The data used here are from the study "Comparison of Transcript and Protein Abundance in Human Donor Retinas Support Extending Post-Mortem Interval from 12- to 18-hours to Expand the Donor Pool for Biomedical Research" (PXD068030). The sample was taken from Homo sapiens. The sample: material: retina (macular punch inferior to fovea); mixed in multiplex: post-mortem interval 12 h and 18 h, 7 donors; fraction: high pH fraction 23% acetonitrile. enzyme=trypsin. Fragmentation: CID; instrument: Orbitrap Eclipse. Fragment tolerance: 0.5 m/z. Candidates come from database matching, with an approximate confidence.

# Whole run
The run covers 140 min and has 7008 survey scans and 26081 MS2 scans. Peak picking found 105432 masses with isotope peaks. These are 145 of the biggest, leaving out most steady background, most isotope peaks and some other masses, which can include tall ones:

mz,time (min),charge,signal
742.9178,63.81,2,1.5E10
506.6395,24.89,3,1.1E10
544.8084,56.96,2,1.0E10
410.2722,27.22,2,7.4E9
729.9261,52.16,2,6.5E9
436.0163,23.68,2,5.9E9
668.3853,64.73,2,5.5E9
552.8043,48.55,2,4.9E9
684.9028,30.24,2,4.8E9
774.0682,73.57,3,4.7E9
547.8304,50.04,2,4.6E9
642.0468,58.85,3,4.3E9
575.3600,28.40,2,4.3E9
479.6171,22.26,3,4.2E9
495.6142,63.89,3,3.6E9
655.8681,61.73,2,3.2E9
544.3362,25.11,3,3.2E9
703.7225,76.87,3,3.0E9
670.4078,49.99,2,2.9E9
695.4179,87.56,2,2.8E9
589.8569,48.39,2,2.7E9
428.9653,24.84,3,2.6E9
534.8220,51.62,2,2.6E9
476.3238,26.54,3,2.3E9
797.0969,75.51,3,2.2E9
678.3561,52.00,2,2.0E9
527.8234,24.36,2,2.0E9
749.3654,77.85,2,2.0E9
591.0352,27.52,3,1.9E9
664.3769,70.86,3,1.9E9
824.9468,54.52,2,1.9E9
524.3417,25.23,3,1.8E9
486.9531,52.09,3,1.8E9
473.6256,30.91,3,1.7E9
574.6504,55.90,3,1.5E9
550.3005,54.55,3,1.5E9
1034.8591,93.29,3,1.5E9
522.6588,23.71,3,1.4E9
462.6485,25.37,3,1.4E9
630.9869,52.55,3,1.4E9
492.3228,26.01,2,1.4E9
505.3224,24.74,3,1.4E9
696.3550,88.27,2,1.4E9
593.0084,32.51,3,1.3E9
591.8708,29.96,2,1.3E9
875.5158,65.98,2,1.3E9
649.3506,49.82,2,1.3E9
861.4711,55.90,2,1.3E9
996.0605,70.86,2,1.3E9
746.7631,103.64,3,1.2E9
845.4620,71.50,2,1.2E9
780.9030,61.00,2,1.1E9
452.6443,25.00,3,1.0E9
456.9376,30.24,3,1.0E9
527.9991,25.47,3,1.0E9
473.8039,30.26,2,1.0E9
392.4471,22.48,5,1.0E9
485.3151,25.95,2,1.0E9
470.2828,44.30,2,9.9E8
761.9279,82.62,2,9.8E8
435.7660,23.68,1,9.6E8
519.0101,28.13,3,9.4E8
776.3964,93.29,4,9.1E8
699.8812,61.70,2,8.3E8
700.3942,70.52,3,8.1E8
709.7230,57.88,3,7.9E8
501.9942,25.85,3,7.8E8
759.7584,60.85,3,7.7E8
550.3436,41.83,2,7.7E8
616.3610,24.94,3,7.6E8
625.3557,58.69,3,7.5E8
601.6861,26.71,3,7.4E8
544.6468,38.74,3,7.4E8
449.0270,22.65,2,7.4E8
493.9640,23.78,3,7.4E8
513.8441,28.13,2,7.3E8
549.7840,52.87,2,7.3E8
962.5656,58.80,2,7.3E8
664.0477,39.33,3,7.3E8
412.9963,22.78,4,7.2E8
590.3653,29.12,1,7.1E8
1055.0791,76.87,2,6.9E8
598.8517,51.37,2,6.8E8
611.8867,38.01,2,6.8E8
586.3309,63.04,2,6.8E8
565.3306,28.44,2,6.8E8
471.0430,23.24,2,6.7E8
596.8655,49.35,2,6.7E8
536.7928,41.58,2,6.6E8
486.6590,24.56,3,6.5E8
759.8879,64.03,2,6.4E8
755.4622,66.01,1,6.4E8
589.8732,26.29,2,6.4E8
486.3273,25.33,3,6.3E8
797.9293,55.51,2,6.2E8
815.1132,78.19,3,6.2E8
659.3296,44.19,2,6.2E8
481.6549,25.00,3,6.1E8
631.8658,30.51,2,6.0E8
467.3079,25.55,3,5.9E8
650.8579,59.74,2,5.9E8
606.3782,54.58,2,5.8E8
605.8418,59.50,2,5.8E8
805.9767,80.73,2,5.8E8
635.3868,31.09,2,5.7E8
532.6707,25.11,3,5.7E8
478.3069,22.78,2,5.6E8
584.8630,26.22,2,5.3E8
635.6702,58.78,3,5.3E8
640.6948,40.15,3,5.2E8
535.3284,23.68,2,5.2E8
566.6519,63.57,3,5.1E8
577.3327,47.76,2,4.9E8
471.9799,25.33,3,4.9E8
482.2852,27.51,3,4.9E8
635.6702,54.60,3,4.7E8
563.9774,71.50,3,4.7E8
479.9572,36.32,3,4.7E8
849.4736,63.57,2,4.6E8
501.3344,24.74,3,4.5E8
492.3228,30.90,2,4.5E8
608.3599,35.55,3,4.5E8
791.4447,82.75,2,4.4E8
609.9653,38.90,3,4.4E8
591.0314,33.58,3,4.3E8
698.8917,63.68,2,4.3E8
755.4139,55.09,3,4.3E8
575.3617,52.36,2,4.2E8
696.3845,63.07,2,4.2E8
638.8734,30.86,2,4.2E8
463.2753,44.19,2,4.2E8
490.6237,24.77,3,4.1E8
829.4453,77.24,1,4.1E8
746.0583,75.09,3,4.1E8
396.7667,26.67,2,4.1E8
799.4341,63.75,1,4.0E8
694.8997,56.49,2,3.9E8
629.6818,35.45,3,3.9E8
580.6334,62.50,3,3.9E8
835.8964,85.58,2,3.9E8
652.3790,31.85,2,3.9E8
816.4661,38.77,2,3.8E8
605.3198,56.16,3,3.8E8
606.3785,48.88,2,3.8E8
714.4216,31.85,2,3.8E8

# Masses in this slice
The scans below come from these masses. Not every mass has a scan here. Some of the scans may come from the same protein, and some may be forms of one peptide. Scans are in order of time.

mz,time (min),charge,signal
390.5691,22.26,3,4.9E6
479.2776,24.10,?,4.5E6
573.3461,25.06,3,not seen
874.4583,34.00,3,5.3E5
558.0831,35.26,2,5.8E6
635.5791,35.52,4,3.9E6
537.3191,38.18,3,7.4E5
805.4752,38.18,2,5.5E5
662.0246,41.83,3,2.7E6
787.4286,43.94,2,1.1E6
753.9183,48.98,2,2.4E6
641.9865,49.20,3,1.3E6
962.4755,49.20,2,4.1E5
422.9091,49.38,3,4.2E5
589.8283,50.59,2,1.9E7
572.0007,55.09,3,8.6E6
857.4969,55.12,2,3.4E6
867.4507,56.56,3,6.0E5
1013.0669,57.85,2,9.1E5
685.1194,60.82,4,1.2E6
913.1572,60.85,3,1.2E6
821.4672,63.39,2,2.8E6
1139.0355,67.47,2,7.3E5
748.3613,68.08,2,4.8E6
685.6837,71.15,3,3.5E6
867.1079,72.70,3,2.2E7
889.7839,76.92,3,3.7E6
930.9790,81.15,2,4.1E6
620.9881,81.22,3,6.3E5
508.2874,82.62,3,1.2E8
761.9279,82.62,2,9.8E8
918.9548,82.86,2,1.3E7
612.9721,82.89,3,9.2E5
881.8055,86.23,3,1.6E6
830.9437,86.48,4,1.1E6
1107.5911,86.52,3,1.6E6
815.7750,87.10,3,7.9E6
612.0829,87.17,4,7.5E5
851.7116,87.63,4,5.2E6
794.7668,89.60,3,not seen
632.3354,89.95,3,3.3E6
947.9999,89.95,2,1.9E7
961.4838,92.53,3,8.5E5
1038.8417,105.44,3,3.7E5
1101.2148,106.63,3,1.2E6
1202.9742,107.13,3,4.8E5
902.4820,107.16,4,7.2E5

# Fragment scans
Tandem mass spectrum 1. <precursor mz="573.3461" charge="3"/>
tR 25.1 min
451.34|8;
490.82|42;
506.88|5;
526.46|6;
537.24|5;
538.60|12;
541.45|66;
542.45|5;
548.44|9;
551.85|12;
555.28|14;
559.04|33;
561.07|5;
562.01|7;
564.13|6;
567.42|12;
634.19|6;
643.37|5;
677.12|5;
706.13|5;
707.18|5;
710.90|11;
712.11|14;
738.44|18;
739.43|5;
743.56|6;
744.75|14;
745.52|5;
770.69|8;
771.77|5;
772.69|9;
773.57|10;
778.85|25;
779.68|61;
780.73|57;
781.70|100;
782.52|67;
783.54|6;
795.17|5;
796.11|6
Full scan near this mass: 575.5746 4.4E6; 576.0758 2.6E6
Leading candidate: [+304.2071]-K[+304.2071]QDASEK[+304.2071] [65%]
Source protein: Bromodomain-containing protein 8 (BRD8, Q9H0E9), if the peptide is right
Identified fragments:
y1: 451.34
b3^2: 490.82
b4^2: 526.46
prec-H2O^3: 567.42
y4: 738.44
y4 iso1: 739.43

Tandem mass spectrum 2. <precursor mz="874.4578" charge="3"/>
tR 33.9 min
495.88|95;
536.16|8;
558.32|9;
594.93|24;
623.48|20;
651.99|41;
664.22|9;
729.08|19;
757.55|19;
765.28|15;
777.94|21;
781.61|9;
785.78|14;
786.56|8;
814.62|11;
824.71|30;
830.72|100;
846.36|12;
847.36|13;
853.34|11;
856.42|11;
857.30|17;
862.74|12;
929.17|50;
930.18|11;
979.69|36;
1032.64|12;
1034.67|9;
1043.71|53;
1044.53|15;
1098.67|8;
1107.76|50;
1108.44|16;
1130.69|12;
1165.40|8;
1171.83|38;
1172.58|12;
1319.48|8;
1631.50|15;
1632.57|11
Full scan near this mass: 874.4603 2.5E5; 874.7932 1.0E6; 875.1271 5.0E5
Leading candidate: [+304.2071]-GPVK[+304.2071]PTGGPGGGGTQTQQQM[+15.9949]N [99%]
Source protein: Probable ATP-dependent RNA helicase DDX6 (DDX6, P26196)
Identified fragments:
b4^2: 495.88
y4: 536.16
b3: 558.32
b6^2: 594.93
b7^2: 623.48
b8^2: 651.99
y5: 664.22
b10^2: 729.08
b11^2: 757.55
y6: 765.28
b12^2: 785.78
b13^2: 814.62
b14-NH3^2 or b14-H2O^2: 856.42
b15^2: 929.17
b16^2: 979.69
y18^2: 1032.64
b17-H2O^2: 1034.67
b17^2: 1043.71
b18-H2O^2: 1098.67
b18^2: 1107.76
y10: 1108.44
y20^2: 1130.69
y11: 1165.40
b19^2: 1171.83
y13: 1319.48
y17: 1631.50
y17 iso1: 1632.57

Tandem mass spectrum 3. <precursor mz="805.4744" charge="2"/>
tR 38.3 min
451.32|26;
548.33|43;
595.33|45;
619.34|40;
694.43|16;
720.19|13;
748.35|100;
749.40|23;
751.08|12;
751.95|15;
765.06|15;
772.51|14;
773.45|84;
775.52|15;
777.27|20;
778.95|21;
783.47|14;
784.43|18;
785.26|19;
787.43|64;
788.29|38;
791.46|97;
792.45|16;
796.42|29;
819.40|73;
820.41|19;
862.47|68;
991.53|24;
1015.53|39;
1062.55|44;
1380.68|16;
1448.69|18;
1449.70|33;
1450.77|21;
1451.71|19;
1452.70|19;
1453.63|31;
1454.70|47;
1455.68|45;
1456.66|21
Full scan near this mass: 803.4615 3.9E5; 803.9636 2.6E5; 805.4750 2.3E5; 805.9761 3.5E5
Leading candidate: [+304.2071]-SGVAEAPVGSK[+304.2071] [99%]
Source protein: Bromodomain-containing protein 8 (BRD8, Q9H0E9)
Identified fragments:
y1: 451.32
b3: 548.33
y3: 595.33
b4: 619.34
y4: 694.43
b5: 748.35
b5 iso1: 749.40
y5: 791.46
y5 iso1: 792.45
prec-H2O^2: 796.42
b6: 819.40
b6 iso1: 820.41
y6: 862.47
y7: 991.53
b8: 1015.53
y8: 1062.55

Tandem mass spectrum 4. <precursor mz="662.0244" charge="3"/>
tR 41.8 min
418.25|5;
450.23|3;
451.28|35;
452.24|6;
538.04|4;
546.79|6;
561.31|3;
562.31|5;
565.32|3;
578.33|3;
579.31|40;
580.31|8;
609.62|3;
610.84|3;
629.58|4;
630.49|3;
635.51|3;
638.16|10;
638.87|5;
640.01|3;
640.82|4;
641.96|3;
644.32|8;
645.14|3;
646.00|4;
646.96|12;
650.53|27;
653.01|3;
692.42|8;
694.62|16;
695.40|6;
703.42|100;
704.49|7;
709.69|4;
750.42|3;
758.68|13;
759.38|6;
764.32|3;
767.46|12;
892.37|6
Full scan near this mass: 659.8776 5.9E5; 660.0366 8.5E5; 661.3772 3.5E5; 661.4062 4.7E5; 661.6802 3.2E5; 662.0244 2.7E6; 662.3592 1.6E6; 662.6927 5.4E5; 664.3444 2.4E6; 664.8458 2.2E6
Leading candidate: [+304.2071]-IGDSSQGDNNLQK[+304.2071] [99%]
Source protein: Ubiquitin-protein ligase E3A (UBE3A, Q05086)
Identified fragments:
b1: 418.25
y1: 451.28
y1 iso1: 452.24
y7^2: 546.79
y2-H2O: 561.31
y2: 579.31
y2 iso1: 580.31
b10-H2O^2 or b10-NH3^2: 638.16
b10^2: 646.96
y3: 692.42
b11^2: 703.42
b5: 764.32
b12^2: 767.46
b6: 892.37

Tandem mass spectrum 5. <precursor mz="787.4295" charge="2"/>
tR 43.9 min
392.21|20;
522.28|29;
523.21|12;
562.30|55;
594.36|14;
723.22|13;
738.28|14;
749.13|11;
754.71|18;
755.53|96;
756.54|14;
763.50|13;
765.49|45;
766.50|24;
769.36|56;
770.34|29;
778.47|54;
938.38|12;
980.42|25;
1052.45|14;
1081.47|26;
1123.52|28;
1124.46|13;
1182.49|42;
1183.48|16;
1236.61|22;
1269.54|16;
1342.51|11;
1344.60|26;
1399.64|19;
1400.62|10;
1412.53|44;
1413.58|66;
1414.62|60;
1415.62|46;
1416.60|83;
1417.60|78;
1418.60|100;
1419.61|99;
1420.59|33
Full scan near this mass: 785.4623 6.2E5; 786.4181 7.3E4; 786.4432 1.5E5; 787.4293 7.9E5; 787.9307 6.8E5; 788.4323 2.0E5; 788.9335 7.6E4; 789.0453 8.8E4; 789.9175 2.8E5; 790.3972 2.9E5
Leading candidate: [+304.2071]-STTGSSLNAIYR [99%]
Source protein: Ferrochelatase, mitochondrial (FECH, P22830)
Identified fragments:
b1: 392.21
y4: 522.28
y4 iso1: 523.21
b3: 594.36
b5: 738.28
prec-H2O^2: 778.47
b7: 938.38
y9: 980.42
b8: 1052.45
y10: 1081.47
b9: 1123.52
b9 iso1: 1124.46
y11: 1182.49
y11 iso1: 1183.48
b10: 1236.61
b11: 1399.64
b11 iso1: 1400.62

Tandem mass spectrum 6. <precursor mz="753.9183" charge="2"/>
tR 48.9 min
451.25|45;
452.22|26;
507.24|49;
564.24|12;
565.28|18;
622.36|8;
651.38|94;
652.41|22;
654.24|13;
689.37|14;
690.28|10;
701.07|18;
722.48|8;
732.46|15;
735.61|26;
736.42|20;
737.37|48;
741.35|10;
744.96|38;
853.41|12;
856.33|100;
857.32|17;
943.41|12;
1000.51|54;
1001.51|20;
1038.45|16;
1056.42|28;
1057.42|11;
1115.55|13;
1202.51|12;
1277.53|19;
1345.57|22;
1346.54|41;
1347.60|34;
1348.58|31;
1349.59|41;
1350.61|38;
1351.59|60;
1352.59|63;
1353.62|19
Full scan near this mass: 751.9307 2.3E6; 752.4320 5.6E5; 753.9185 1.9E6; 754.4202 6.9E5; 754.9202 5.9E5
Leading candidate: [+304.2071]-SDFSDSIK[+304.2071] [99%]
Source protein: Transport and Golgi organization protein 1 homolog (MIA3, Q5JRA6)
Identified fragments:
y1: 451.25
b2: 507.24
y2: 564.24
y3: 651.38
y3 iso1: 652.41
b3: 654.24
b4: 741.35
prec-H2O^2: 744.96
y5: 853.41
b5: 856.33
b5 iso1: 857.32
b6: 943.41
y6: 1000.51
y6 iso1: 1001.51
b7-H2O: 1038.45
b7: 1056.42
b7 iso1: 1057.42
y7: 1115.55

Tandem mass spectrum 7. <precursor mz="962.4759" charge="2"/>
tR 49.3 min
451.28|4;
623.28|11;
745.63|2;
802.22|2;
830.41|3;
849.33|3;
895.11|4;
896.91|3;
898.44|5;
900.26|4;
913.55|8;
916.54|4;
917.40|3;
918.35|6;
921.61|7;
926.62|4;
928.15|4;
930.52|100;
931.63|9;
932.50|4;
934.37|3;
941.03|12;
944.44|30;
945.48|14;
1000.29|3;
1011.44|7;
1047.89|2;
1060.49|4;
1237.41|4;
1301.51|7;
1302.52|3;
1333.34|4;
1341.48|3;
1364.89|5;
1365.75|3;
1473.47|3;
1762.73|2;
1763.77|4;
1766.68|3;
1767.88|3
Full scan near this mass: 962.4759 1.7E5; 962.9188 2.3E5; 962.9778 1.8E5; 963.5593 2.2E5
Leading candidate: [+304.2071]-C[+57.0215]M[+15.9949]TTVSWDGDK[+304.2071] [90%]
Source protein: Retinol-binding protein 1 (RBP1, P09455)
Identified fragments:
y1: 451.28
y3: 623.28
b5: 913.55
b6: 1000.29
y6: 1011.44
b8: 1301.51
b8 iso1: 1302.52
b9-NH3: 1341.48
b10: 1473.47

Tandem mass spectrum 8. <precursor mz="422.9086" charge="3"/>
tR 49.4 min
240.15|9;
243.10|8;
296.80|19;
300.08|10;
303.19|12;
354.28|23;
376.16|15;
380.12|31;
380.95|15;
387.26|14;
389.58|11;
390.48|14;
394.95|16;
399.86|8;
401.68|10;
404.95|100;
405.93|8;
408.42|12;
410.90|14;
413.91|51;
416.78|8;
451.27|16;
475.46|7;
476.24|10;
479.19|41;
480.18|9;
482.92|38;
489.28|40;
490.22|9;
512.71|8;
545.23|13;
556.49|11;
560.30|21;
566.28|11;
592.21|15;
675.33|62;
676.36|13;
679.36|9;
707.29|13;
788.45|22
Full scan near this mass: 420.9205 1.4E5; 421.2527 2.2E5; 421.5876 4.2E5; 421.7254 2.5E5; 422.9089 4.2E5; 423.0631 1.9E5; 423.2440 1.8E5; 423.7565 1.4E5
Leading candidate: [+304.2071]-ALADLVHSH [99%]
Source protein: Ferrochelatase, mitochondrial (FECH, P22830)
Identified fragments:
y4^2: 240.15
y2: 243.10
y5^2: 296.80
y6^2: 354.28
b1: 376.16
y3: 380.12
y7^2: 389.58
b5^2: 394.95
y4: 479.19
y4 iso1: 480.18
b2: 489.28
b2 iso1: 490.22
b7^2: 512.71
b8^2: 556.49
b3: 560.30
y5: 592.21
b4: 675.33
b4 iso1: 676.36
y6: 707.29
b5: 788.45

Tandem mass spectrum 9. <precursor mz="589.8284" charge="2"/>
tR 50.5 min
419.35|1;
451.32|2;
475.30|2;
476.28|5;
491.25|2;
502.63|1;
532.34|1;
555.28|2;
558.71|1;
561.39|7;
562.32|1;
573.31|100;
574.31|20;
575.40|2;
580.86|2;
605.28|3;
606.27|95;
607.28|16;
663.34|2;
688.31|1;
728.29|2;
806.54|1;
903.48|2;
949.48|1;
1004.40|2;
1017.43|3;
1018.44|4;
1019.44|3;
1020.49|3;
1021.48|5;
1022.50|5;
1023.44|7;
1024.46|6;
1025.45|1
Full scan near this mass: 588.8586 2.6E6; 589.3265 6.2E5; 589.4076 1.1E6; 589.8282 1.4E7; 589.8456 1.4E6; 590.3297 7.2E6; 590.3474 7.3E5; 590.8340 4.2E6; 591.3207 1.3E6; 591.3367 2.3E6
Leading candidate: [+304.2071]-WDPSLTR [98%]
Source protein: Mannosyl-oligosaccharide glucosidase (MOGS, Q13724)
Identified fragments:
y4: 476.28
b1: 491.25
y5: 573.31
y5 iso1: 574.31
b2: 606.27
b2 iso1: 607.28
b5: 903.48

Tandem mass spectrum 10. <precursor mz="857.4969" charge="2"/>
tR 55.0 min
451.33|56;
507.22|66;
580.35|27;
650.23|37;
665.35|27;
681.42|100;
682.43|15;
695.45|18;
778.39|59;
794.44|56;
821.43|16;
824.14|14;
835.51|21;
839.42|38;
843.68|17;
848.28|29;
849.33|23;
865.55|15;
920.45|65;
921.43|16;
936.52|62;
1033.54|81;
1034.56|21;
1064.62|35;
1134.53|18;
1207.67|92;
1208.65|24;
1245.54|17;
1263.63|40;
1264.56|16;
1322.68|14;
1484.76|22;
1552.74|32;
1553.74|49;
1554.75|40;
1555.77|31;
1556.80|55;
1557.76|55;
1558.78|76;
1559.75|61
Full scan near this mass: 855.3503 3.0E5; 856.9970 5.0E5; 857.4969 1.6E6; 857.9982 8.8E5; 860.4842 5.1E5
Leading candidate: [+304.2071]-SDGTIAAITEK[+304.2071] [99%]
Source protein: Sodium- and chloride-dependent GABA transporter 3 (SLC6A11, P48066)
Identified fragments:
y1: 451.33
b2: 507.22
y2: 580.35
b4: 665.35
y3: 681.42
y3 iso1: 682.43
b5: 778.39
y4: 794.44
a6: 821.43
prec-H2O^2: 848.28
y5: 865.55
b7: 920.45
b7 iso1: 921.43
y6: 936.52
b8: 1033.54
b8 iso1: 1034.56
b9: 1134.53
y9: 1207.67
y9 iso1: 1208.65
b10-H2O: 1245.54
b10: 1263.63
b10 iso1: 1264.56
y10: 1322.68

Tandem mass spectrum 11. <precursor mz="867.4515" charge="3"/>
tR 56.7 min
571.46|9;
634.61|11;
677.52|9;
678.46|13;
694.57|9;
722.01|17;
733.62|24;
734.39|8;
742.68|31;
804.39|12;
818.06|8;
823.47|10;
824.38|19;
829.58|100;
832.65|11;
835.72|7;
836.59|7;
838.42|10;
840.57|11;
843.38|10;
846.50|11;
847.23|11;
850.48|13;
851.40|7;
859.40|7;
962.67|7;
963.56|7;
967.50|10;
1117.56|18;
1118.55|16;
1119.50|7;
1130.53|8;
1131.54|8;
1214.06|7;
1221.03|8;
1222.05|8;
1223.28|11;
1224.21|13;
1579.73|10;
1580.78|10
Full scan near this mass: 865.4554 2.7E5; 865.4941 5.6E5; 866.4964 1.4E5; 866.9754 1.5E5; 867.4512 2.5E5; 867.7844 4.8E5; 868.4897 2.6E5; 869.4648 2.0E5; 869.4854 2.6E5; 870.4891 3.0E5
Leading candidate: [+304.2071]-SLYVAEYHSEPVEDEK[+304.2071]P [99%]
Source protein: Probable ATP-dependent RNA helicase DDX6 (DDX6, P26196)
Identified fragments:
b8^2: 634.61
y3: 677.52
b10-H2O^2: 733.62
b10^2: 742.68
b16^3: 829.58
b5: 838.42
b12^2: 840.57
b14^2: 962.67
b6: 967.50
y7: 1117.56
y7 iso1: 1118.55
b7: 1130.53

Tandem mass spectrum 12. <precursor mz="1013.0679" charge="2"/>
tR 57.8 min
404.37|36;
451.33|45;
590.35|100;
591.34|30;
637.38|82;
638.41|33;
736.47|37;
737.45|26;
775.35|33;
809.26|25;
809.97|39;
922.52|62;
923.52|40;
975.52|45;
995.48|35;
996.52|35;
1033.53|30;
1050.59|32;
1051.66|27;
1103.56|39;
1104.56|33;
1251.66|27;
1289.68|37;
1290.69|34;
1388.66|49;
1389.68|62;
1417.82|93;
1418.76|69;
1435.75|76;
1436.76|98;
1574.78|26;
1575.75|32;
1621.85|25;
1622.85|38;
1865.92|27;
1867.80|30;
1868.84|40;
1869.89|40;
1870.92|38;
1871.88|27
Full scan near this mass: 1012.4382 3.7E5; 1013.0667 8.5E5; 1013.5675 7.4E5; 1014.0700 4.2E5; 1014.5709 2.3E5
Leading candidate: [+304.2071]-VADGQTVQGEVWK[+304.2071] [99%]
Source protein: Threonine--tRNA ligase 2, cytoplasmic (TARS3, A2RTX5)
Identified fragments:
b1: 404.37
y1: 451.33
b3: 590.35
b3 iso1: 591.34
y2: 637.38
y2 iso1: 638.41
y3: 736.47
b5: 775.35
y5: 922.52
y5 iso1: 923.52
b7: 975.52
y6-NH3: 1033.53
y6: 1050.59
y6 iso1: 1051.66
b8: 1103.56
b8 iso1: 1104.56
b10: 1289.68
b10 iso1: 1290.69
b11: 1388.66
y10: 1435.75
b12: 1574.78
y12: 1621.85

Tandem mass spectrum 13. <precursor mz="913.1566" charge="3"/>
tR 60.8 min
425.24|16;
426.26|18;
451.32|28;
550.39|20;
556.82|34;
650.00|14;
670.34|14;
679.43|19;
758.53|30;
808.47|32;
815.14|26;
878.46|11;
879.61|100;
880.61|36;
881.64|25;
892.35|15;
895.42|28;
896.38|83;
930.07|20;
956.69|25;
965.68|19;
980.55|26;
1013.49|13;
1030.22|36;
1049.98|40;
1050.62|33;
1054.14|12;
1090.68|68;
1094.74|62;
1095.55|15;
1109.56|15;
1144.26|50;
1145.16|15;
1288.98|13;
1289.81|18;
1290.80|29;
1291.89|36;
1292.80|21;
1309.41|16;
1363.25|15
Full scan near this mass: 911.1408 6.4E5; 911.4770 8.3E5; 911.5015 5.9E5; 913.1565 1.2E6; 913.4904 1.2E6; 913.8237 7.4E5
Leading candidate: [+304.2071]-K[+304.2071]MEDSVGC[+57.0215]LETAEEVK[+304.2071] [99%]
Source protein: Myosin-9 (MYH9, P35579)
Identified fragments:
y1: 451.32
y2: 550.39
b4^2: 556.82
b6^2: 650.00
y3: 679.43
b8^2: 758.53
y4: 808.47
b9^2: 815.14
y5 or b10^2: 879.61
b11^2: 930.07
b12-H2O^2: 956.69
b12^2: 965.68
y6: 980.55
b13^2: 1030.22
b14^2: 1094.74
y7: 1109.56
b15^2: 1144.26

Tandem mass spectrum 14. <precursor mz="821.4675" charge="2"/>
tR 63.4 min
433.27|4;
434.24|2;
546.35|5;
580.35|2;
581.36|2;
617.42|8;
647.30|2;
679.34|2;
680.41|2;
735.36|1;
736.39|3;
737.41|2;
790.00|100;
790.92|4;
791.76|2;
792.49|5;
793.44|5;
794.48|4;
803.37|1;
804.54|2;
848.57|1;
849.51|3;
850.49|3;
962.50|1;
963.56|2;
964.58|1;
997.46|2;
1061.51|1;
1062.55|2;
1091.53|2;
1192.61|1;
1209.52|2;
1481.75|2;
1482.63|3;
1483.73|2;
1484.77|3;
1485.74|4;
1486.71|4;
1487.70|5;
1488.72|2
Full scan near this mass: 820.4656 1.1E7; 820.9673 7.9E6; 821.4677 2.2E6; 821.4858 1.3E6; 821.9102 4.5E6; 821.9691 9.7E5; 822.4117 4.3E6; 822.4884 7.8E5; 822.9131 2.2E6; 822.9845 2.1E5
Leading candidate: [+304.2071]-M[+15.9949]QVLNGNGGK[+304.2071] [70%]
Source protein: Connector enhancer of kinase suppressor of ras 2 (CNKSR2, Q8WXI2), if the peptide is right
Identified fragments:
y1-H2O: 433.27
b2: 580.35
y5: 736.39
b4: 792.49
y6: 850.49
y8: 1062.55

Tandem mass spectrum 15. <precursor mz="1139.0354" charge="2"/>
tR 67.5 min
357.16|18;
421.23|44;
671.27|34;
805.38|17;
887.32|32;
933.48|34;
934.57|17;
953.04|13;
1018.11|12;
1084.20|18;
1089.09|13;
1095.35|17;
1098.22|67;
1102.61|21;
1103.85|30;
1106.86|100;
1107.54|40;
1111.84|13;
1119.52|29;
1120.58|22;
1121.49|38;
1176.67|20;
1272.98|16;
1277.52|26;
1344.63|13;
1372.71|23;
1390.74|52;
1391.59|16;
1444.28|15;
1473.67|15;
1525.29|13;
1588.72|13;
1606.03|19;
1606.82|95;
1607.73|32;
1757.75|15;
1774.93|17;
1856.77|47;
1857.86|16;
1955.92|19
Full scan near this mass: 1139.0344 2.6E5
Leading candidate: [+304.2071]-SHFEQWGTLTDC[+47.9847]VVM[+15.9949]R [85%]
Source protein: Heterogeneous nuclear ribonucleoprotein A1 (HNRNPA1, P09651) (or a close relative)
Identified fragments:
y3: 421.23
y5: 671.27
b4: 805.38
y7: 887.32
b5: 933.48
b5 iso1: 934.57
b6-NH3: 1102.61
b6: 1119.52
b6 iso1: 1120.58
b7: 1176.67
b8: 1277.52
y11: 1344.63
b9-H2O: 1372.71
b9: 1390.74
b9 iso1: 1391.59
b10-H2O: 1473.67
b11-H2O: 1588.72
b11: 1606.82
b11 iso1: 1607.73
b12: 1757.75
b13: 1856.77
b13 iso1: 1857.86
b14: 1955.92

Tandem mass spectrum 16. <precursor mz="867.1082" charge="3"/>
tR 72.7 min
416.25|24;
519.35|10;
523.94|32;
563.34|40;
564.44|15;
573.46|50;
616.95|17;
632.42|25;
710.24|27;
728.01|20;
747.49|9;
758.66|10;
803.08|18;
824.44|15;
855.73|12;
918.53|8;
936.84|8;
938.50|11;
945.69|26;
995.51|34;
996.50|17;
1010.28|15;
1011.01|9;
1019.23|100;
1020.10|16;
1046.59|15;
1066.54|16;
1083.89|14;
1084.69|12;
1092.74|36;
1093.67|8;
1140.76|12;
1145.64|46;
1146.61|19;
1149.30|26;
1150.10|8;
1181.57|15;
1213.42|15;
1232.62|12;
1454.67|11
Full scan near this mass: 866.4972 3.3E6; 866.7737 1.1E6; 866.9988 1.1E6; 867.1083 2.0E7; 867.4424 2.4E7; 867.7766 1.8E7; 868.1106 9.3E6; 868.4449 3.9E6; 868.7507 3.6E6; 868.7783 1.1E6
Leading candidate: [+304.2071]-TIIDGNQVSGEDAGNNFFLQR [99%]
Source protein: NEDD8-activating enzyme E1 regulatory subunit (NAE1, Q13564)
Identified fragments:
y3: 416.25
b2: 519.35
b7^2: 523.94
y4: 563.34
y4 iso1: 564.44
b8^2: 573.46
b9^2: 616.95
b3: 632.42
b11^2 or y5: 710.24
y13^2: 728.01
b4: 747.49
b12-H2O^2: 758.66
b13^2: 803.08
y6: 824.44
b6: 918.53
y7: 938.50
b16^2: 945.69
y8: 995.51
y8 iso1: 996.50
b17^2: 1019.23
b7: 1046.59
y9: 1066.54
b18^2: 1092.74
b8: 1145.64
b8 iso1: 1146.61
b19^2: 1149.30
y10: 1181.57
b20^2: 1213.42
b9: 1232.62
y13: 1454.67

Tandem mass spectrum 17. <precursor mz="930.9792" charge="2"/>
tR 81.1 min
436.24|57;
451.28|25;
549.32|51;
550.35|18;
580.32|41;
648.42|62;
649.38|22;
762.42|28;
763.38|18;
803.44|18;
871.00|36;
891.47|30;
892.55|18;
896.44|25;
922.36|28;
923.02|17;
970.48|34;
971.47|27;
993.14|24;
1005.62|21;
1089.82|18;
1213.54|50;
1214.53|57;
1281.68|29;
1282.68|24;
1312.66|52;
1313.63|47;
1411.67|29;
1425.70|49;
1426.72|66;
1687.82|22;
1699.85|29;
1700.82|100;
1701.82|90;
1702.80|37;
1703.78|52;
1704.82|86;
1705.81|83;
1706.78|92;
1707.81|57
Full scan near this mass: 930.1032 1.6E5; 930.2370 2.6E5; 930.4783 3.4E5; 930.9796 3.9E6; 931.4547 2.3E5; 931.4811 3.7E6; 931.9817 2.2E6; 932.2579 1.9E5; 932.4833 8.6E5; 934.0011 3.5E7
Leading candidate: [+304.2071]-MLVNENFEEYLR [99%]
Source protein: Retinol-binding protein 1 (RBP1, P09455)
Identified fragments:
b1: 436.24
y3: 451.28
b2: 549.32
b2 iso1: 550.35
y4: 580.32
b3: 648.42
b3 iso1: 649.38
b4: 762.42
b4 iso1: 763.38
b5: 891.47
b5 iso1: 892.55
y7: 970.48
y7 iso1: 971.47
b6: 1005.62
y9: 1213.54
b8: 1281.68
b8 iso1: 1282.68
y10: 1312.66
y10 iso1: 1313.63
y11: 1425.70

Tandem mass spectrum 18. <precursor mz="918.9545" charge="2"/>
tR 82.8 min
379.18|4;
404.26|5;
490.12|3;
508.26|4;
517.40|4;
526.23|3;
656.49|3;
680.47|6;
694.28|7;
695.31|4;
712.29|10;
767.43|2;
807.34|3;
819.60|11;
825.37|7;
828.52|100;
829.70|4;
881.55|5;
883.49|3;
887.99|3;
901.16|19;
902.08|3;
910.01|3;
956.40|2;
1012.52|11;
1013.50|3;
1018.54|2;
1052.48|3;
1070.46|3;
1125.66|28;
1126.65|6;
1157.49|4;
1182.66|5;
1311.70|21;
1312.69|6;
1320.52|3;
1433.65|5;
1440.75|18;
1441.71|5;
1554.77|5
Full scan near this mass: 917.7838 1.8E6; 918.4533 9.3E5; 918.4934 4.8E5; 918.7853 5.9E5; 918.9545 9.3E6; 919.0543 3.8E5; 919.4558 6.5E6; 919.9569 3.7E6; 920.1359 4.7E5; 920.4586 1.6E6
Leading candidate: [+304.2071]-VLYSNMLGEENTY [99%]
Source protein: Solute carrier family 25 member 3 (SLC25A3, Q00325)
Identified fragments:
y3-H2O: 379.18
b1: 404.26
y4-H2O: 508.26
b2: 517.40
y4: 526.23
b3: 680.47
y6-H2O: 694.28
y6: 712.29
b4: 767.43
y7-H2O: 807.34
y7: 825.37
b5: 881.55
prec-H2O^2: 910.01
y8: 956.40
b6: 1012.52
b6 iso1: 1013.50
y9-H2O: 1052.48
y9: 1070.46
b7: 1125.66
b7 iso1: 1126.65
y10: 1157.49
b8: 1182.66
b9: 1311.70
b9 iso1: 1312.69
y11: 1320.52
y12: 1433.65
b10: 1440.75
b10 iso1: 1441.71
b11: 1554.77

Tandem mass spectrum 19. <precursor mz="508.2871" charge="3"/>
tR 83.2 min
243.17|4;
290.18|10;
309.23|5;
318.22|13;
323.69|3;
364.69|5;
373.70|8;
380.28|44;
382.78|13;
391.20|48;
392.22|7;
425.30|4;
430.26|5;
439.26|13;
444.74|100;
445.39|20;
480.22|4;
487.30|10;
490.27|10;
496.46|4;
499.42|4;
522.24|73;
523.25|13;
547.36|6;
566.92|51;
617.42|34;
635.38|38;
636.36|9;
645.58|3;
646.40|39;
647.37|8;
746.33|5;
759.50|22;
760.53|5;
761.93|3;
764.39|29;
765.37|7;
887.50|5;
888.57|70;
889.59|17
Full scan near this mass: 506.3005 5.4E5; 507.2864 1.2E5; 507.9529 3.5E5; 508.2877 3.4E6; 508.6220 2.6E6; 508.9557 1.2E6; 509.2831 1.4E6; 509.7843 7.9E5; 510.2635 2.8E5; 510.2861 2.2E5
Leading candidate: [+304.2071]-IEVIEIMTDR [99%]
Source protein: Heterogeneous nuclear ribonucleoprotein A1 (HNRNPA1, P09651) (or a close relative)
Identified fragments:
y2: 290.18
y5-H2O^2: 309.23
y5^2: 318.22
y6-H2O^2: 373.70
b4^2: 380.28
y6^2: 382.78
y3: 391.20
y3 iso1: 392.22
y7-H2O^2: 430.26
y7^2: 439.26
b5^2: 444.74
y4: 522.24
y4 iso1: 523.25
b2: 547.36
b7^2: 566.92
b8^2: 617.42
y5: 635.38
y5 iso1: 636.36
b3: 646.40
b3 iso1: 647.37
y6-H2O: 746.33
b4: 759.50
b4 iso1: 760.53
y6: 764.39
y6 iso1: 765.37
b5: 888.57
b5 iso1: 889.59

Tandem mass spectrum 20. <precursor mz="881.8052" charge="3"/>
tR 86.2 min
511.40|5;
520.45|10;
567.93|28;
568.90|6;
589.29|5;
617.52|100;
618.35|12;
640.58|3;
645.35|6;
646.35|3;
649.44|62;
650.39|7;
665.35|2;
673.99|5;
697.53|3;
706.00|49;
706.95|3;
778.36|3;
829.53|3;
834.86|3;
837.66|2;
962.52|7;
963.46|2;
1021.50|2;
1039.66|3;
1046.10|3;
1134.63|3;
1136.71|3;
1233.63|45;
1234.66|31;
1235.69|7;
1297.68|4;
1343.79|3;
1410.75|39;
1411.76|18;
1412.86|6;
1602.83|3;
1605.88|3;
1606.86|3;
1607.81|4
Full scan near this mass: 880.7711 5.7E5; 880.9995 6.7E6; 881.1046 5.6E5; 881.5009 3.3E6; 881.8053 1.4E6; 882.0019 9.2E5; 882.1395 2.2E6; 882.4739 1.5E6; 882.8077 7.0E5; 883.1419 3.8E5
Leading candidate: [+304.2071]-DSSALQDLYIPPPPAEPYIPR [90%]
Source protein: Connector enhancer of kinase suppressor of ras 2 (CNKSR2, Q8WXI2)
Identified fragments:
y9^2: 520.45
b8^2: 567.93
y11^2: 617.52
y5: 645.35
b9^2: 649.44
b4: 665.35
y12^2: 673.99
b10^2: 706.00
b5: 778.36
b7: 1021.50
b8: 1134.63
y10: 1136.71
y11: 1233.63
y11 iso1: 1234.66
b9: 1297.68
b10: 1410.75
b10 iso1: 1411.76
y14-NH3: 1605.88
y14-NH3 iso1: 1606.86

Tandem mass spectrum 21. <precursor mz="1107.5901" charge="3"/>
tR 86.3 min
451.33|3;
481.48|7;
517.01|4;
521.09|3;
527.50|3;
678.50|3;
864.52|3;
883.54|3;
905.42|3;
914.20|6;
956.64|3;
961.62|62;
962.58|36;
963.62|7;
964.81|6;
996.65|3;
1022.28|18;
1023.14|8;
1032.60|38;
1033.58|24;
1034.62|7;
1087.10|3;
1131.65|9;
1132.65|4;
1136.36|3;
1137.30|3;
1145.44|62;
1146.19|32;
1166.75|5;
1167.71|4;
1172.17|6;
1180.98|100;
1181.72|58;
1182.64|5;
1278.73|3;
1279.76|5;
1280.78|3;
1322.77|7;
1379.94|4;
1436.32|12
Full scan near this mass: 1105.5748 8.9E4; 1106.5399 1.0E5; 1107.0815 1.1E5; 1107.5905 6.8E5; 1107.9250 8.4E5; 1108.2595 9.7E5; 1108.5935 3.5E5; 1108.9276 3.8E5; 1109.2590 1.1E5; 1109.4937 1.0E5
Leading candidate: [+304.2071]-HNVEVLGILSDDTETDFVAPGENLK[+304.2071] [99%]
Source protein: Eukaryotic peptide chain release factor GTP-binding subunit ERF3B (GSPT2, Q8IYD1)
Identified fragments:
y1: 451.33
y6^2: 481.48
y7^2: 517.01
b7^2: 527.50
y3: 678.50
y5: 864.52
b5: 883.54
b14^2: 914.20
y6: 961.62
y6 iso1: 962.58
b6: 996.65
b16^2: 1022.28
y7: 1032.60
y7 iso1: 1033.58
y8: 1131.65
y8 iso1: 1132.65
b18^2: 1145.44
b8: 1166.75
b8 iso1: 1167.71
b19^2: 1180.98
y9: 1278.73
b9: 1279.76
b9 iso1: 1280.78

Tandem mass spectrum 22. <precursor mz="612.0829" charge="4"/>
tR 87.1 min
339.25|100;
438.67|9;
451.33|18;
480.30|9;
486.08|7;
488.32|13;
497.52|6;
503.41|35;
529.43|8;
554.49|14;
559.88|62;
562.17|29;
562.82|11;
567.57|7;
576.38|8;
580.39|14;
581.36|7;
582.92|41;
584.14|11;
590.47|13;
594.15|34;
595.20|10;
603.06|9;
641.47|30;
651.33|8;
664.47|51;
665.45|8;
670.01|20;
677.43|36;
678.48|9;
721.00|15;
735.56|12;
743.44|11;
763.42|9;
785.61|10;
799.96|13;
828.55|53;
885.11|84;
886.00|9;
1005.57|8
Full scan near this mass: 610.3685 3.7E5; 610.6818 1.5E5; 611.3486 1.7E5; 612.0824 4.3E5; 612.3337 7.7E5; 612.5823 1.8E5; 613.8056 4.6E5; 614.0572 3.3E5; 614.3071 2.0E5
Leading candidate: [+304.2071]-TDIELEIYGMEGIPEK[+304.2071] [99%]
Source protein: BUB3-interacting and GLEBS motif-containing protein ZNF207 (ZNF207, O43670)
Identified fragments:
y3^2: 339.25
y1: 451.33
b6^2 or b2-H2O: 503.41
y7^2: 554.49
y2: 580.39
y2 iso1: 581.36
y8^2: 582.92
b8^2: 641.47
y9^2: 664.47
b9^2: 670.01
y3: 677.43
y3 iso1: 678.48
y10^2: 721.00
b10^2: 735.56
b4: 763.42
y11^2: 785.61
b11^2: 799.96
b12^2: 828.55
b13^2: 885.11
b6: 1005.57

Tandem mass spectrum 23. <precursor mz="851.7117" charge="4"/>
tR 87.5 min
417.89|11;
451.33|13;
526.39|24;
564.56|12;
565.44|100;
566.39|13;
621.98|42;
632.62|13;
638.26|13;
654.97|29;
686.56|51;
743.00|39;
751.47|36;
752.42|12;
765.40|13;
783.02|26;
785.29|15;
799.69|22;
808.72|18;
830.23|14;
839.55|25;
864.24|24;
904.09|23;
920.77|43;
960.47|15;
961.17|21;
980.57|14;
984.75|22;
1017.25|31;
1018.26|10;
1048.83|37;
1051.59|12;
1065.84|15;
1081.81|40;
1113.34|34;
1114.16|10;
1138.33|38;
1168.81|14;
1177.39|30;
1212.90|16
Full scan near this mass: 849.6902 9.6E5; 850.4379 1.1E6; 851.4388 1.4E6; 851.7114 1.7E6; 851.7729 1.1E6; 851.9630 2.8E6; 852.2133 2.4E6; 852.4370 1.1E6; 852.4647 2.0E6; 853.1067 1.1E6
Leading candidate: [+304.2071]-DAFITQAQEQQIELLEIPEHSDIK[+304.2071] [99%]
Source protein: CWF19-like protein 1 (CWF19L1, Q69YN2)
Identified fragments:
y1: 451.33
b7^2: 526.39
y2: 564.56
y7^2: 565.44
y8^2: 621.98
b3: 638.26
b9^2: 654.97
y9^2: 686.56
b4: 751.47
b4 iso1: 752.42
b11^2: 783.02
y17^3: 785.29
y11^2: 799.69
b12^2: 839.55
y12^2: 864.24
b13^2: 904.09
y13^2: 920.77
b14^2: 960.47
b6: 980.57
y14^2: 984.75
b15^2: 1017.25
y15^2: 1048.83
b7: 1051.59
b16^2: 1081.81
y16^2: 1113.34
b17^2: 1138.33
y17^2: 1177.39
y18^2: 1212.90

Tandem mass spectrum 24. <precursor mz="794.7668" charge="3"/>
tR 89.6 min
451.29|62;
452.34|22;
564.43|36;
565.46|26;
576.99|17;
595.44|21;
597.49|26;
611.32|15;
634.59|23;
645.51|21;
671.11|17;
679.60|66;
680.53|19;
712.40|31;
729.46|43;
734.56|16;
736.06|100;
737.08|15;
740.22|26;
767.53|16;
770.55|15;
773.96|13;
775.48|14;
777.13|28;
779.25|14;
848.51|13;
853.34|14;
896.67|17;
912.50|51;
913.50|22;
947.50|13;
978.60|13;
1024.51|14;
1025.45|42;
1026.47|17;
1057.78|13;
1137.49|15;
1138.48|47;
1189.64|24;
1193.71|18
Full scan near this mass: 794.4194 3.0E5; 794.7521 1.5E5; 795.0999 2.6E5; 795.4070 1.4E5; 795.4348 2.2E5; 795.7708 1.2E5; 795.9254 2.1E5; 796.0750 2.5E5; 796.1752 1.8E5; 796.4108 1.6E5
Leading candidate: [+304.2071]-VELSDVQNPAISITENVLH [90%]
Source protein: Very-long-chain (3R)-3-hydroxyacyl-CoA dehydratase 3 (HACD3, Q9P035)
Identified fragments:
y11^2: 597.49
y5: 611.32
y12-H2O^2: 645.51
b10^2: 679.60
y6: 712.40
b11^2: 736.06
b12-H2O^2: 770.55
b5: 848.51
y8: 912.50
y8 iso1: 913.50
b6: 947.50
y9: 1025.45
y9 iso1: 1026.47
b17^2: 1057.78
b8: 1189.64
y11: 1193.71

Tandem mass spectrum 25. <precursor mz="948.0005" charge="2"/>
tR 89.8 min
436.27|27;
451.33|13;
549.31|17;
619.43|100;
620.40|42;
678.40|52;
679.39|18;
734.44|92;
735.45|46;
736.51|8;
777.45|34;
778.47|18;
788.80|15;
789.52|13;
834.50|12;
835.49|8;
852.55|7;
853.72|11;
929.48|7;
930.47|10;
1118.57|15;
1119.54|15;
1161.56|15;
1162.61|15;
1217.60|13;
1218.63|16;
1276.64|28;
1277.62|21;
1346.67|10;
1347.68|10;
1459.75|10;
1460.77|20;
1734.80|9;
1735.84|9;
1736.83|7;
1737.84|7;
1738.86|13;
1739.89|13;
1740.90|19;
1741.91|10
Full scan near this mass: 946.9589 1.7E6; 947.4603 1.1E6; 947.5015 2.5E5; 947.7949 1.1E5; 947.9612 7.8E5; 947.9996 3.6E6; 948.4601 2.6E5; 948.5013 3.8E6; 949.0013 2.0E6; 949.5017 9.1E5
Leading candidate: [+304.2071]-MLEVGDPDDLAFLR [99%]
Source protein: Mannosyl-oligosaccharide glucosidase (MOGS, Q13724)
Identified fragments:
b1: 436.27
b2: 549.31
y5: 619.43
y5 iso1: 620.40
b3: 678.40
b3 iso1: 679.39
y6: 734.44
y6 iso1: 735.45
b4: 777.45
b4 iso1: 778.47
b5: 834.50
b5 iso1: 835.49
y8-NH3: 929.48
y10: 1118.57
b8: 1161.56
y11: 1217.60
b9: 1276.64
b9 iso1: 1277.62
y12: 1346.67
y12 iso1: 1347.68
y13: 1459.75
b11: 1460.77

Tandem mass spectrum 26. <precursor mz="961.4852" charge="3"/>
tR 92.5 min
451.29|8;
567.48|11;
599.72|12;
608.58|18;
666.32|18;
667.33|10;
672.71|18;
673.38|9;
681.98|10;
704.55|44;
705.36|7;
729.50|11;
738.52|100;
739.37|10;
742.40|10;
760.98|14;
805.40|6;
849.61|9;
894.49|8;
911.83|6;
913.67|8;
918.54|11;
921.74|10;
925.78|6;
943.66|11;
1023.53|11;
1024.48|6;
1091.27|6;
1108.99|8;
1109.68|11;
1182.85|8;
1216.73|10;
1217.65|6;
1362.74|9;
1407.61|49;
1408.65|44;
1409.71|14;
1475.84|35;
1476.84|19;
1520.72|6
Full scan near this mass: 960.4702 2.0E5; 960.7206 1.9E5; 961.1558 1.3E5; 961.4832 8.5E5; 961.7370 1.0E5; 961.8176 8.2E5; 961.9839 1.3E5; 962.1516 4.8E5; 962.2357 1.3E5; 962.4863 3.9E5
Leading candidate: [+304.2071]-NVN[+0.9840]TALNTTQIPSSIEDIFNDDR [45%]; alternatively [+304.2071]-N[+0.9840]VNTALNTTQIPSSIEDIFNDDR [40%]
Same sequence; the site is what is uncertain.
Source protein: NEDD8-activating enzyme E1 regulatory subunit (NAE1, Q13564)
Identified fragments for the leading candidate:
b8^2: 567.48
y5: 666.32
y5 iso1: 667.33
b10^2: 681.98
y12^2: 704.55
b11-H2O^2: 729.50
b11^2: 738.52
y13^2: 760.98
b5: 805.40
y7: 894.49
b6: 918.54
b15-H2O^2: 921.74
y16^2: 925.78
y8: 1023.53
y8 iso1: 1024.48
b18^2: 1108.99
b9-H2O: 1216.73
b10: 1362.74
y12: 1407.61
y12 iso1: 1408.65
b11: 1475.84
b11 iso1: 1476.84
y13: 1520.72

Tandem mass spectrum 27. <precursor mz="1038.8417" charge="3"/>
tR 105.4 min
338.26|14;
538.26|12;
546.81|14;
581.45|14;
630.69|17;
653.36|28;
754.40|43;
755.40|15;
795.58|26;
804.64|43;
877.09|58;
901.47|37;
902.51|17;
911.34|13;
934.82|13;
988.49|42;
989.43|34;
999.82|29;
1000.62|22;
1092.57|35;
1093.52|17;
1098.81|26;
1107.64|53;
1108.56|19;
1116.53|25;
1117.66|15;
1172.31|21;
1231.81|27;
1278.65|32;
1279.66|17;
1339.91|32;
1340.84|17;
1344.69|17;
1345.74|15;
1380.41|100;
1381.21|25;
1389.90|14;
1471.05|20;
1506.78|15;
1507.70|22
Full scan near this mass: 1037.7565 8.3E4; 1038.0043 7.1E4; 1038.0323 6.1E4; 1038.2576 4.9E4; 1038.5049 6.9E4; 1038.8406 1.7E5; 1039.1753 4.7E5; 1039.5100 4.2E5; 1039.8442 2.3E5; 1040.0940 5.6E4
Leading candidate: [+304.2071]-TENSENLSVDLTYDIQSFTDTVYR [99%]
Source protein: Poly(A) polymerase alpha (PAPOLA, P51003)
Identified fragments:
y2: 338.26
y4: 538.26
b7^2: 546.81
y5: 653.36
y6: 754.40
y6 iso1: 755.40
b12-H2O^2: 795.58
b12^2: 804.64
b13-H2O^2: 877.09
y7: 901.47
y7 iso1: 902.51
y8: 988.49
y8 iso1: 989.43
b7: 1092.57
b7 iso1: 1093.52
b17-H2O^2: 1098.81
b17^2: 1107.64
y9: 1116.53
y9 iso1: 1117.66
b18-H2O^2: 1172.31
b19^2: 1231.81
b9: 1278.65
b9 iso1: 1279.66
b21^2: 1339.91
y11: 1344.69
y11 iso1: 1345.74
b22-H2O^2: 1380.41
b23^2: 1471.05
b11: 1506.78
y12: 1507.70

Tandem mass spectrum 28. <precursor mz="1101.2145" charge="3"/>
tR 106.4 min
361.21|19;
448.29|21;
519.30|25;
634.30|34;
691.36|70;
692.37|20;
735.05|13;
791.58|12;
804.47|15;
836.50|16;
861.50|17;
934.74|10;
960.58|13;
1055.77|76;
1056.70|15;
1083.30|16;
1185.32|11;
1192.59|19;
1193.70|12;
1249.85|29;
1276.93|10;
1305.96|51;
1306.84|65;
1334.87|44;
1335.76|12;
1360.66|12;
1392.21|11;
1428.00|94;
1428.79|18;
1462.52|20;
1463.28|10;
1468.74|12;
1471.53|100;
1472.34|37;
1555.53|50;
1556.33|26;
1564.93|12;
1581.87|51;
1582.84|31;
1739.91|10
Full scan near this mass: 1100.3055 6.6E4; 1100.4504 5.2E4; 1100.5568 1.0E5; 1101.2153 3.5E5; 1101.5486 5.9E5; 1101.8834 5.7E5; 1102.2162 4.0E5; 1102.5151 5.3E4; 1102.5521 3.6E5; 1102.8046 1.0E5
Leading candidate: [+304.2071]-VLC[+57.0215]SPVESEYISAEQIVC[+57.0215]EIGDASSVR [99%]
Source protein: Plexin-A1 (PLXNA1, Q9UIW2)
Identified fragments:
y3: 361.21
y4: 448.29
y5: 519.30
y6: 634.30
y7: 691.36
y7 iso1: 692.37
b10^2: 735.05
b11^2: 791.58
y8: 804.47
b5: 861.50
b14^2: 934.74
b6: 960.58
b16^2: 1055.77
b18^2: 1185.32
y11: 1192.59
y11 iso1: 1193.70
b19^2: 1249.85
b20^2: 1305.96
b21^2: 1334.87
b22^2: 1392.21
b23^2: 1428.00
b24-H2O^2: 1462.52
b10: 1468.74
b24^2: 1471.53
b26-H2O^2: 1555.53
b11: 1581.87
b11 iso1: 1582.84
b13: 1739.91

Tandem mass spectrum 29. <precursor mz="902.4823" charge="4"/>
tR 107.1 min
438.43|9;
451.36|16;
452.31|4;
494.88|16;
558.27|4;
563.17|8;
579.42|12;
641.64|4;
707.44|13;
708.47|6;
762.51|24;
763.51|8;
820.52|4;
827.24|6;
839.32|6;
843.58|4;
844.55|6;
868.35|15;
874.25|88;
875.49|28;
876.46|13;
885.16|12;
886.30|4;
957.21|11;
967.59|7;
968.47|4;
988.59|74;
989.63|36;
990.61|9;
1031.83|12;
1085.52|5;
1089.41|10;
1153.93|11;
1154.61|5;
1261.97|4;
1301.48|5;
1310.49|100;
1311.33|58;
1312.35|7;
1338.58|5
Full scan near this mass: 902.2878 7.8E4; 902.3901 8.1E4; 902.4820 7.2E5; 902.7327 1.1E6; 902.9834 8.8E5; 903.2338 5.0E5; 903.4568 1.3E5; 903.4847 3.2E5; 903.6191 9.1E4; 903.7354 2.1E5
Leading candidate: [+304.2071]-LDDNLLPSEEDPALQELESNFLIQQK[+304.2071] [99%]
Source protein: FERM domain-containing protein 4B (FRMD4B, Q9Y2L6)
Identified fragments:
b5^2: 438.43
y1: 451.36
y1 iso1: 452.31
b6^2: 494.88
y2: 579.42
y8^2: 641.64
y3: 707.44
y3 iso1: 708.47
b4 or y10^2: 762.51
y4: 820.52
y11^2: 827.24
b6: 988.59
b6 iso1: 989.63
y15^2: 1031.83
b7: 1085.52
y16^2: 1089.41
y17^2: 1153.93
y19^2: 1261.97
y20^2: 1310.49

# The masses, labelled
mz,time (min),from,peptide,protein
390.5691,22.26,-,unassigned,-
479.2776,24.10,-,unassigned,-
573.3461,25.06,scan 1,[+304.2071]-K[+304.2071]QDASEK[+304.2071] (uncertain),"BRD8, if the peptide is right"
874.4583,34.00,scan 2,[+304.2071]-GPVK[+304.2071]PTGGPGGGGTQTQQQM[+15.9949]N,DDX6
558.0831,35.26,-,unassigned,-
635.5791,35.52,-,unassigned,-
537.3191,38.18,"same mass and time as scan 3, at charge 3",[+304.2071]-SGVAEAPVGSK[+304.2071],BRD8
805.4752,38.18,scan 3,[+304.2071]-SGVAEAPVGSK[+304.2071],BRD8
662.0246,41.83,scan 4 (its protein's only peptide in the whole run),[+304.2071]-IGDSSQGDNNLQK[+304.2071],UBE3A (rests on one peptide)
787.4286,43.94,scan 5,[+304.2071]-STTGSSLNAIYR,FECH
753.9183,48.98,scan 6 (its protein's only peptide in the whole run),[+304.2071]-SDFSDSIK[+304.2071],MIA3 (rests on one peptide)
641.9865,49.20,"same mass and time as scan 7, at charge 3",[+304.2071]-C[+57.0215]M[+15.9949]TTVSWDGDK[+304.2071],RBP1
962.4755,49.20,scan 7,[+304.2071]-C[+57.0215]M[+15.9949]TTVSWDGDK[+304.2071],RBP1
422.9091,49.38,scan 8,[+304.2071]-ALADLVHSH,FECH
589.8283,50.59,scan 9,[+304.2071]-WDPSLTR,MOGS
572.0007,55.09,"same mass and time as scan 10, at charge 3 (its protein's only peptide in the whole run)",[+304.2071]-SDGTIAAITEK[+304.2071],SLC6A11 (rests on one peptide)
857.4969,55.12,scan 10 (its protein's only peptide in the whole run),[+304.2071]-SDGTIAAITEK[+304.2071],SLC6A11 (rests on one peptide)
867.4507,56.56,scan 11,[+304.2071]-SLYVAEYHSEPVEDEK[+304.2071]P,DDX6
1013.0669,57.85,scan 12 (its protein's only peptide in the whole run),[+304.2071]-VADGQTVQGEVWK[+304.2071],TARS3 (rests on one peptide)
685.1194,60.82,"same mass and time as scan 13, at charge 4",[+304.2071]-K[+304.2071]MEDSVGC[+57.0215]LETAEEVK[+304.2071],MYH9
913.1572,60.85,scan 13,[+304.2071]-K[+304.2071]MEDSVGC[+57.0215]LETAEEVK[+304.2071],MYH9
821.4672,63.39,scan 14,[+304.2071]-M[+15.9949]QVLNGNGGK[+304.2071] (uncertain),"CNKSR2, if the peptide is right"
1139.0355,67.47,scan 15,[+304.2071]-SHFEQWGTLTDC[+47.9847]VVM[+15.9949]R,HNRNPA1 (or a close relative)
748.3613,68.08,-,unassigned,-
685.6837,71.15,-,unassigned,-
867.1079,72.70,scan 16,[+304.2071]-TIIDGNQVSGEDAGNNFFLQR,NAE1
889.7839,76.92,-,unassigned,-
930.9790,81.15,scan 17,[+304.2071]-MLVNENFEEYLR,RBP1
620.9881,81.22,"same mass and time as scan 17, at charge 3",[+304.2071]-MLVNENFEEYLR,RBP1
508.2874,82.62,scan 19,[+304.2071]-IEVIEIMTDR,HNRNPA1 (or a close relative)
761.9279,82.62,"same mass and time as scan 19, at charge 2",[+304.2071]-IEVIEIMTDR,HNRNPA1 (or a close relative)
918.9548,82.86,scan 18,[+304.2071]-VLYSNMLGEENTY,SLC25A3
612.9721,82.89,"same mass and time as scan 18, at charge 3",[+304.2071]-VLYSNMLGEENTY,SLC25A3
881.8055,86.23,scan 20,[+304.2071]-DSSALQDLYIPPPPAEPYIPR,CNKSR2
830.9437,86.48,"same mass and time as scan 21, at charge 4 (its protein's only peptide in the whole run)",[+304.2071]-HNVEVLGILSDDTETDFVAPGENLK[+304.2071],GSPT2 (rests on one peptide)
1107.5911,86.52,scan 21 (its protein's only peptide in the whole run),[+304.2071]-HNVEVLGILSDDTETDFVAPGENLK[+304.2071],GSPT2 (rests on one peptide)
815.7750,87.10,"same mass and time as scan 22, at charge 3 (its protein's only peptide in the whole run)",[+304.2071]-TDIELEIYGMEGIPEK[+304.2071],ZNF207 (rests on one peptide)
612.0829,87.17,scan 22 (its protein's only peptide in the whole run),[+304.2071]-TDIELEIYGMEGIPEK[+304.2071],ZNF207 (rests on one peptide)
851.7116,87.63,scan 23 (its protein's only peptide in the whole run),[+304.2071]-DAFITQAQEQQIELLEIPEHSDIK[+304.2071],CWF19L1 (rests on one peptide)
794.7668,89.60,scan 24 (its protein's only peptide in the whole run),[+304.2071]-VELSDVQNPAISITENVLH,HACD3 (rests on one peptide)
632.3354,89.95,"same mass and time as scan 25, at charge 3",[+304.2071]-MLEVGDPDDLAFLR,MOGS
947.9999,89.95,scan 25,[+304.2071]-MLEVGDPDDLAFLR,MOGS
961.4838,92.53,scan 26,[+304.2071]-NVN[+0.9840]TALNTTQIPSSIEDIFNDDR (site uncertain),NAE1
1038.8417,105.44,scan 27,[+304.2071]-TENSENLSVDLTYDIQSFTDTVYR,PAPOLA
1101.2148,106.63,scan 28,[+304.2071]-VLC[+57.0215]SPVESEYISAEQIVC[+57.0215]EIGDASSVR,PLXNA1
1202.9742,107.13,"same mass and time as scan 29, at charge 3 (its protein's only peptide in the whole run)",[+304.2071]-LDDNLLPSEEDPALQELESNFLIQQK[+304.2071],FRMD4B (rests on one peptide)
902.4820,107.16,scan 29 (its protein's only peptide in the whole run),[+304.2071]-LDDNLLPSEEDPALQELESNFLIQQK[+304.2071],FRMD4B (rests on one peptide)

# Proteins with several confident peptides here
- Scans 2 and 11: 2 peptides of Probable ATP-dependent RNA helicase DDX6 (DDX6, P26196). These scans cover residues 23-43 and 467-483 of its 483 residues.
- Scans 5 and 8: 2 peptides of Ferrochelatase, mitochondrial (FECH, P22830). These scans cover residues 197-208 and 380-388 of its 423 residues.
- Scans 7 and 17: 2 peptides of Retinol-binding protein 1 (RBP1, P09455). These scans cover residues 11-22 and 83-93 of its 135 residues.
- Scans 9 and 25: 2 peptides of Mannosyl-oligosaccharide glucosidase (MOGS, Q13724). These scans cover residues 462-468 and 522-535 of its 837 residues.
- Scans 15 and 19: 2 peptides of Heterogeneous nuclear ribonucleoprotein A1 (HNRNPA1, P09651). These scans cover residues 32-47 and 131-140 of its 372 residues. Each could also come from a close relative.
- Scans 16 and 26: 2 peptides of NEDD8-activating enzyme E1 regulatory subunit (NAE1, Q13564). These scans cover residues 58-78 and 271-293 of its 534 residues.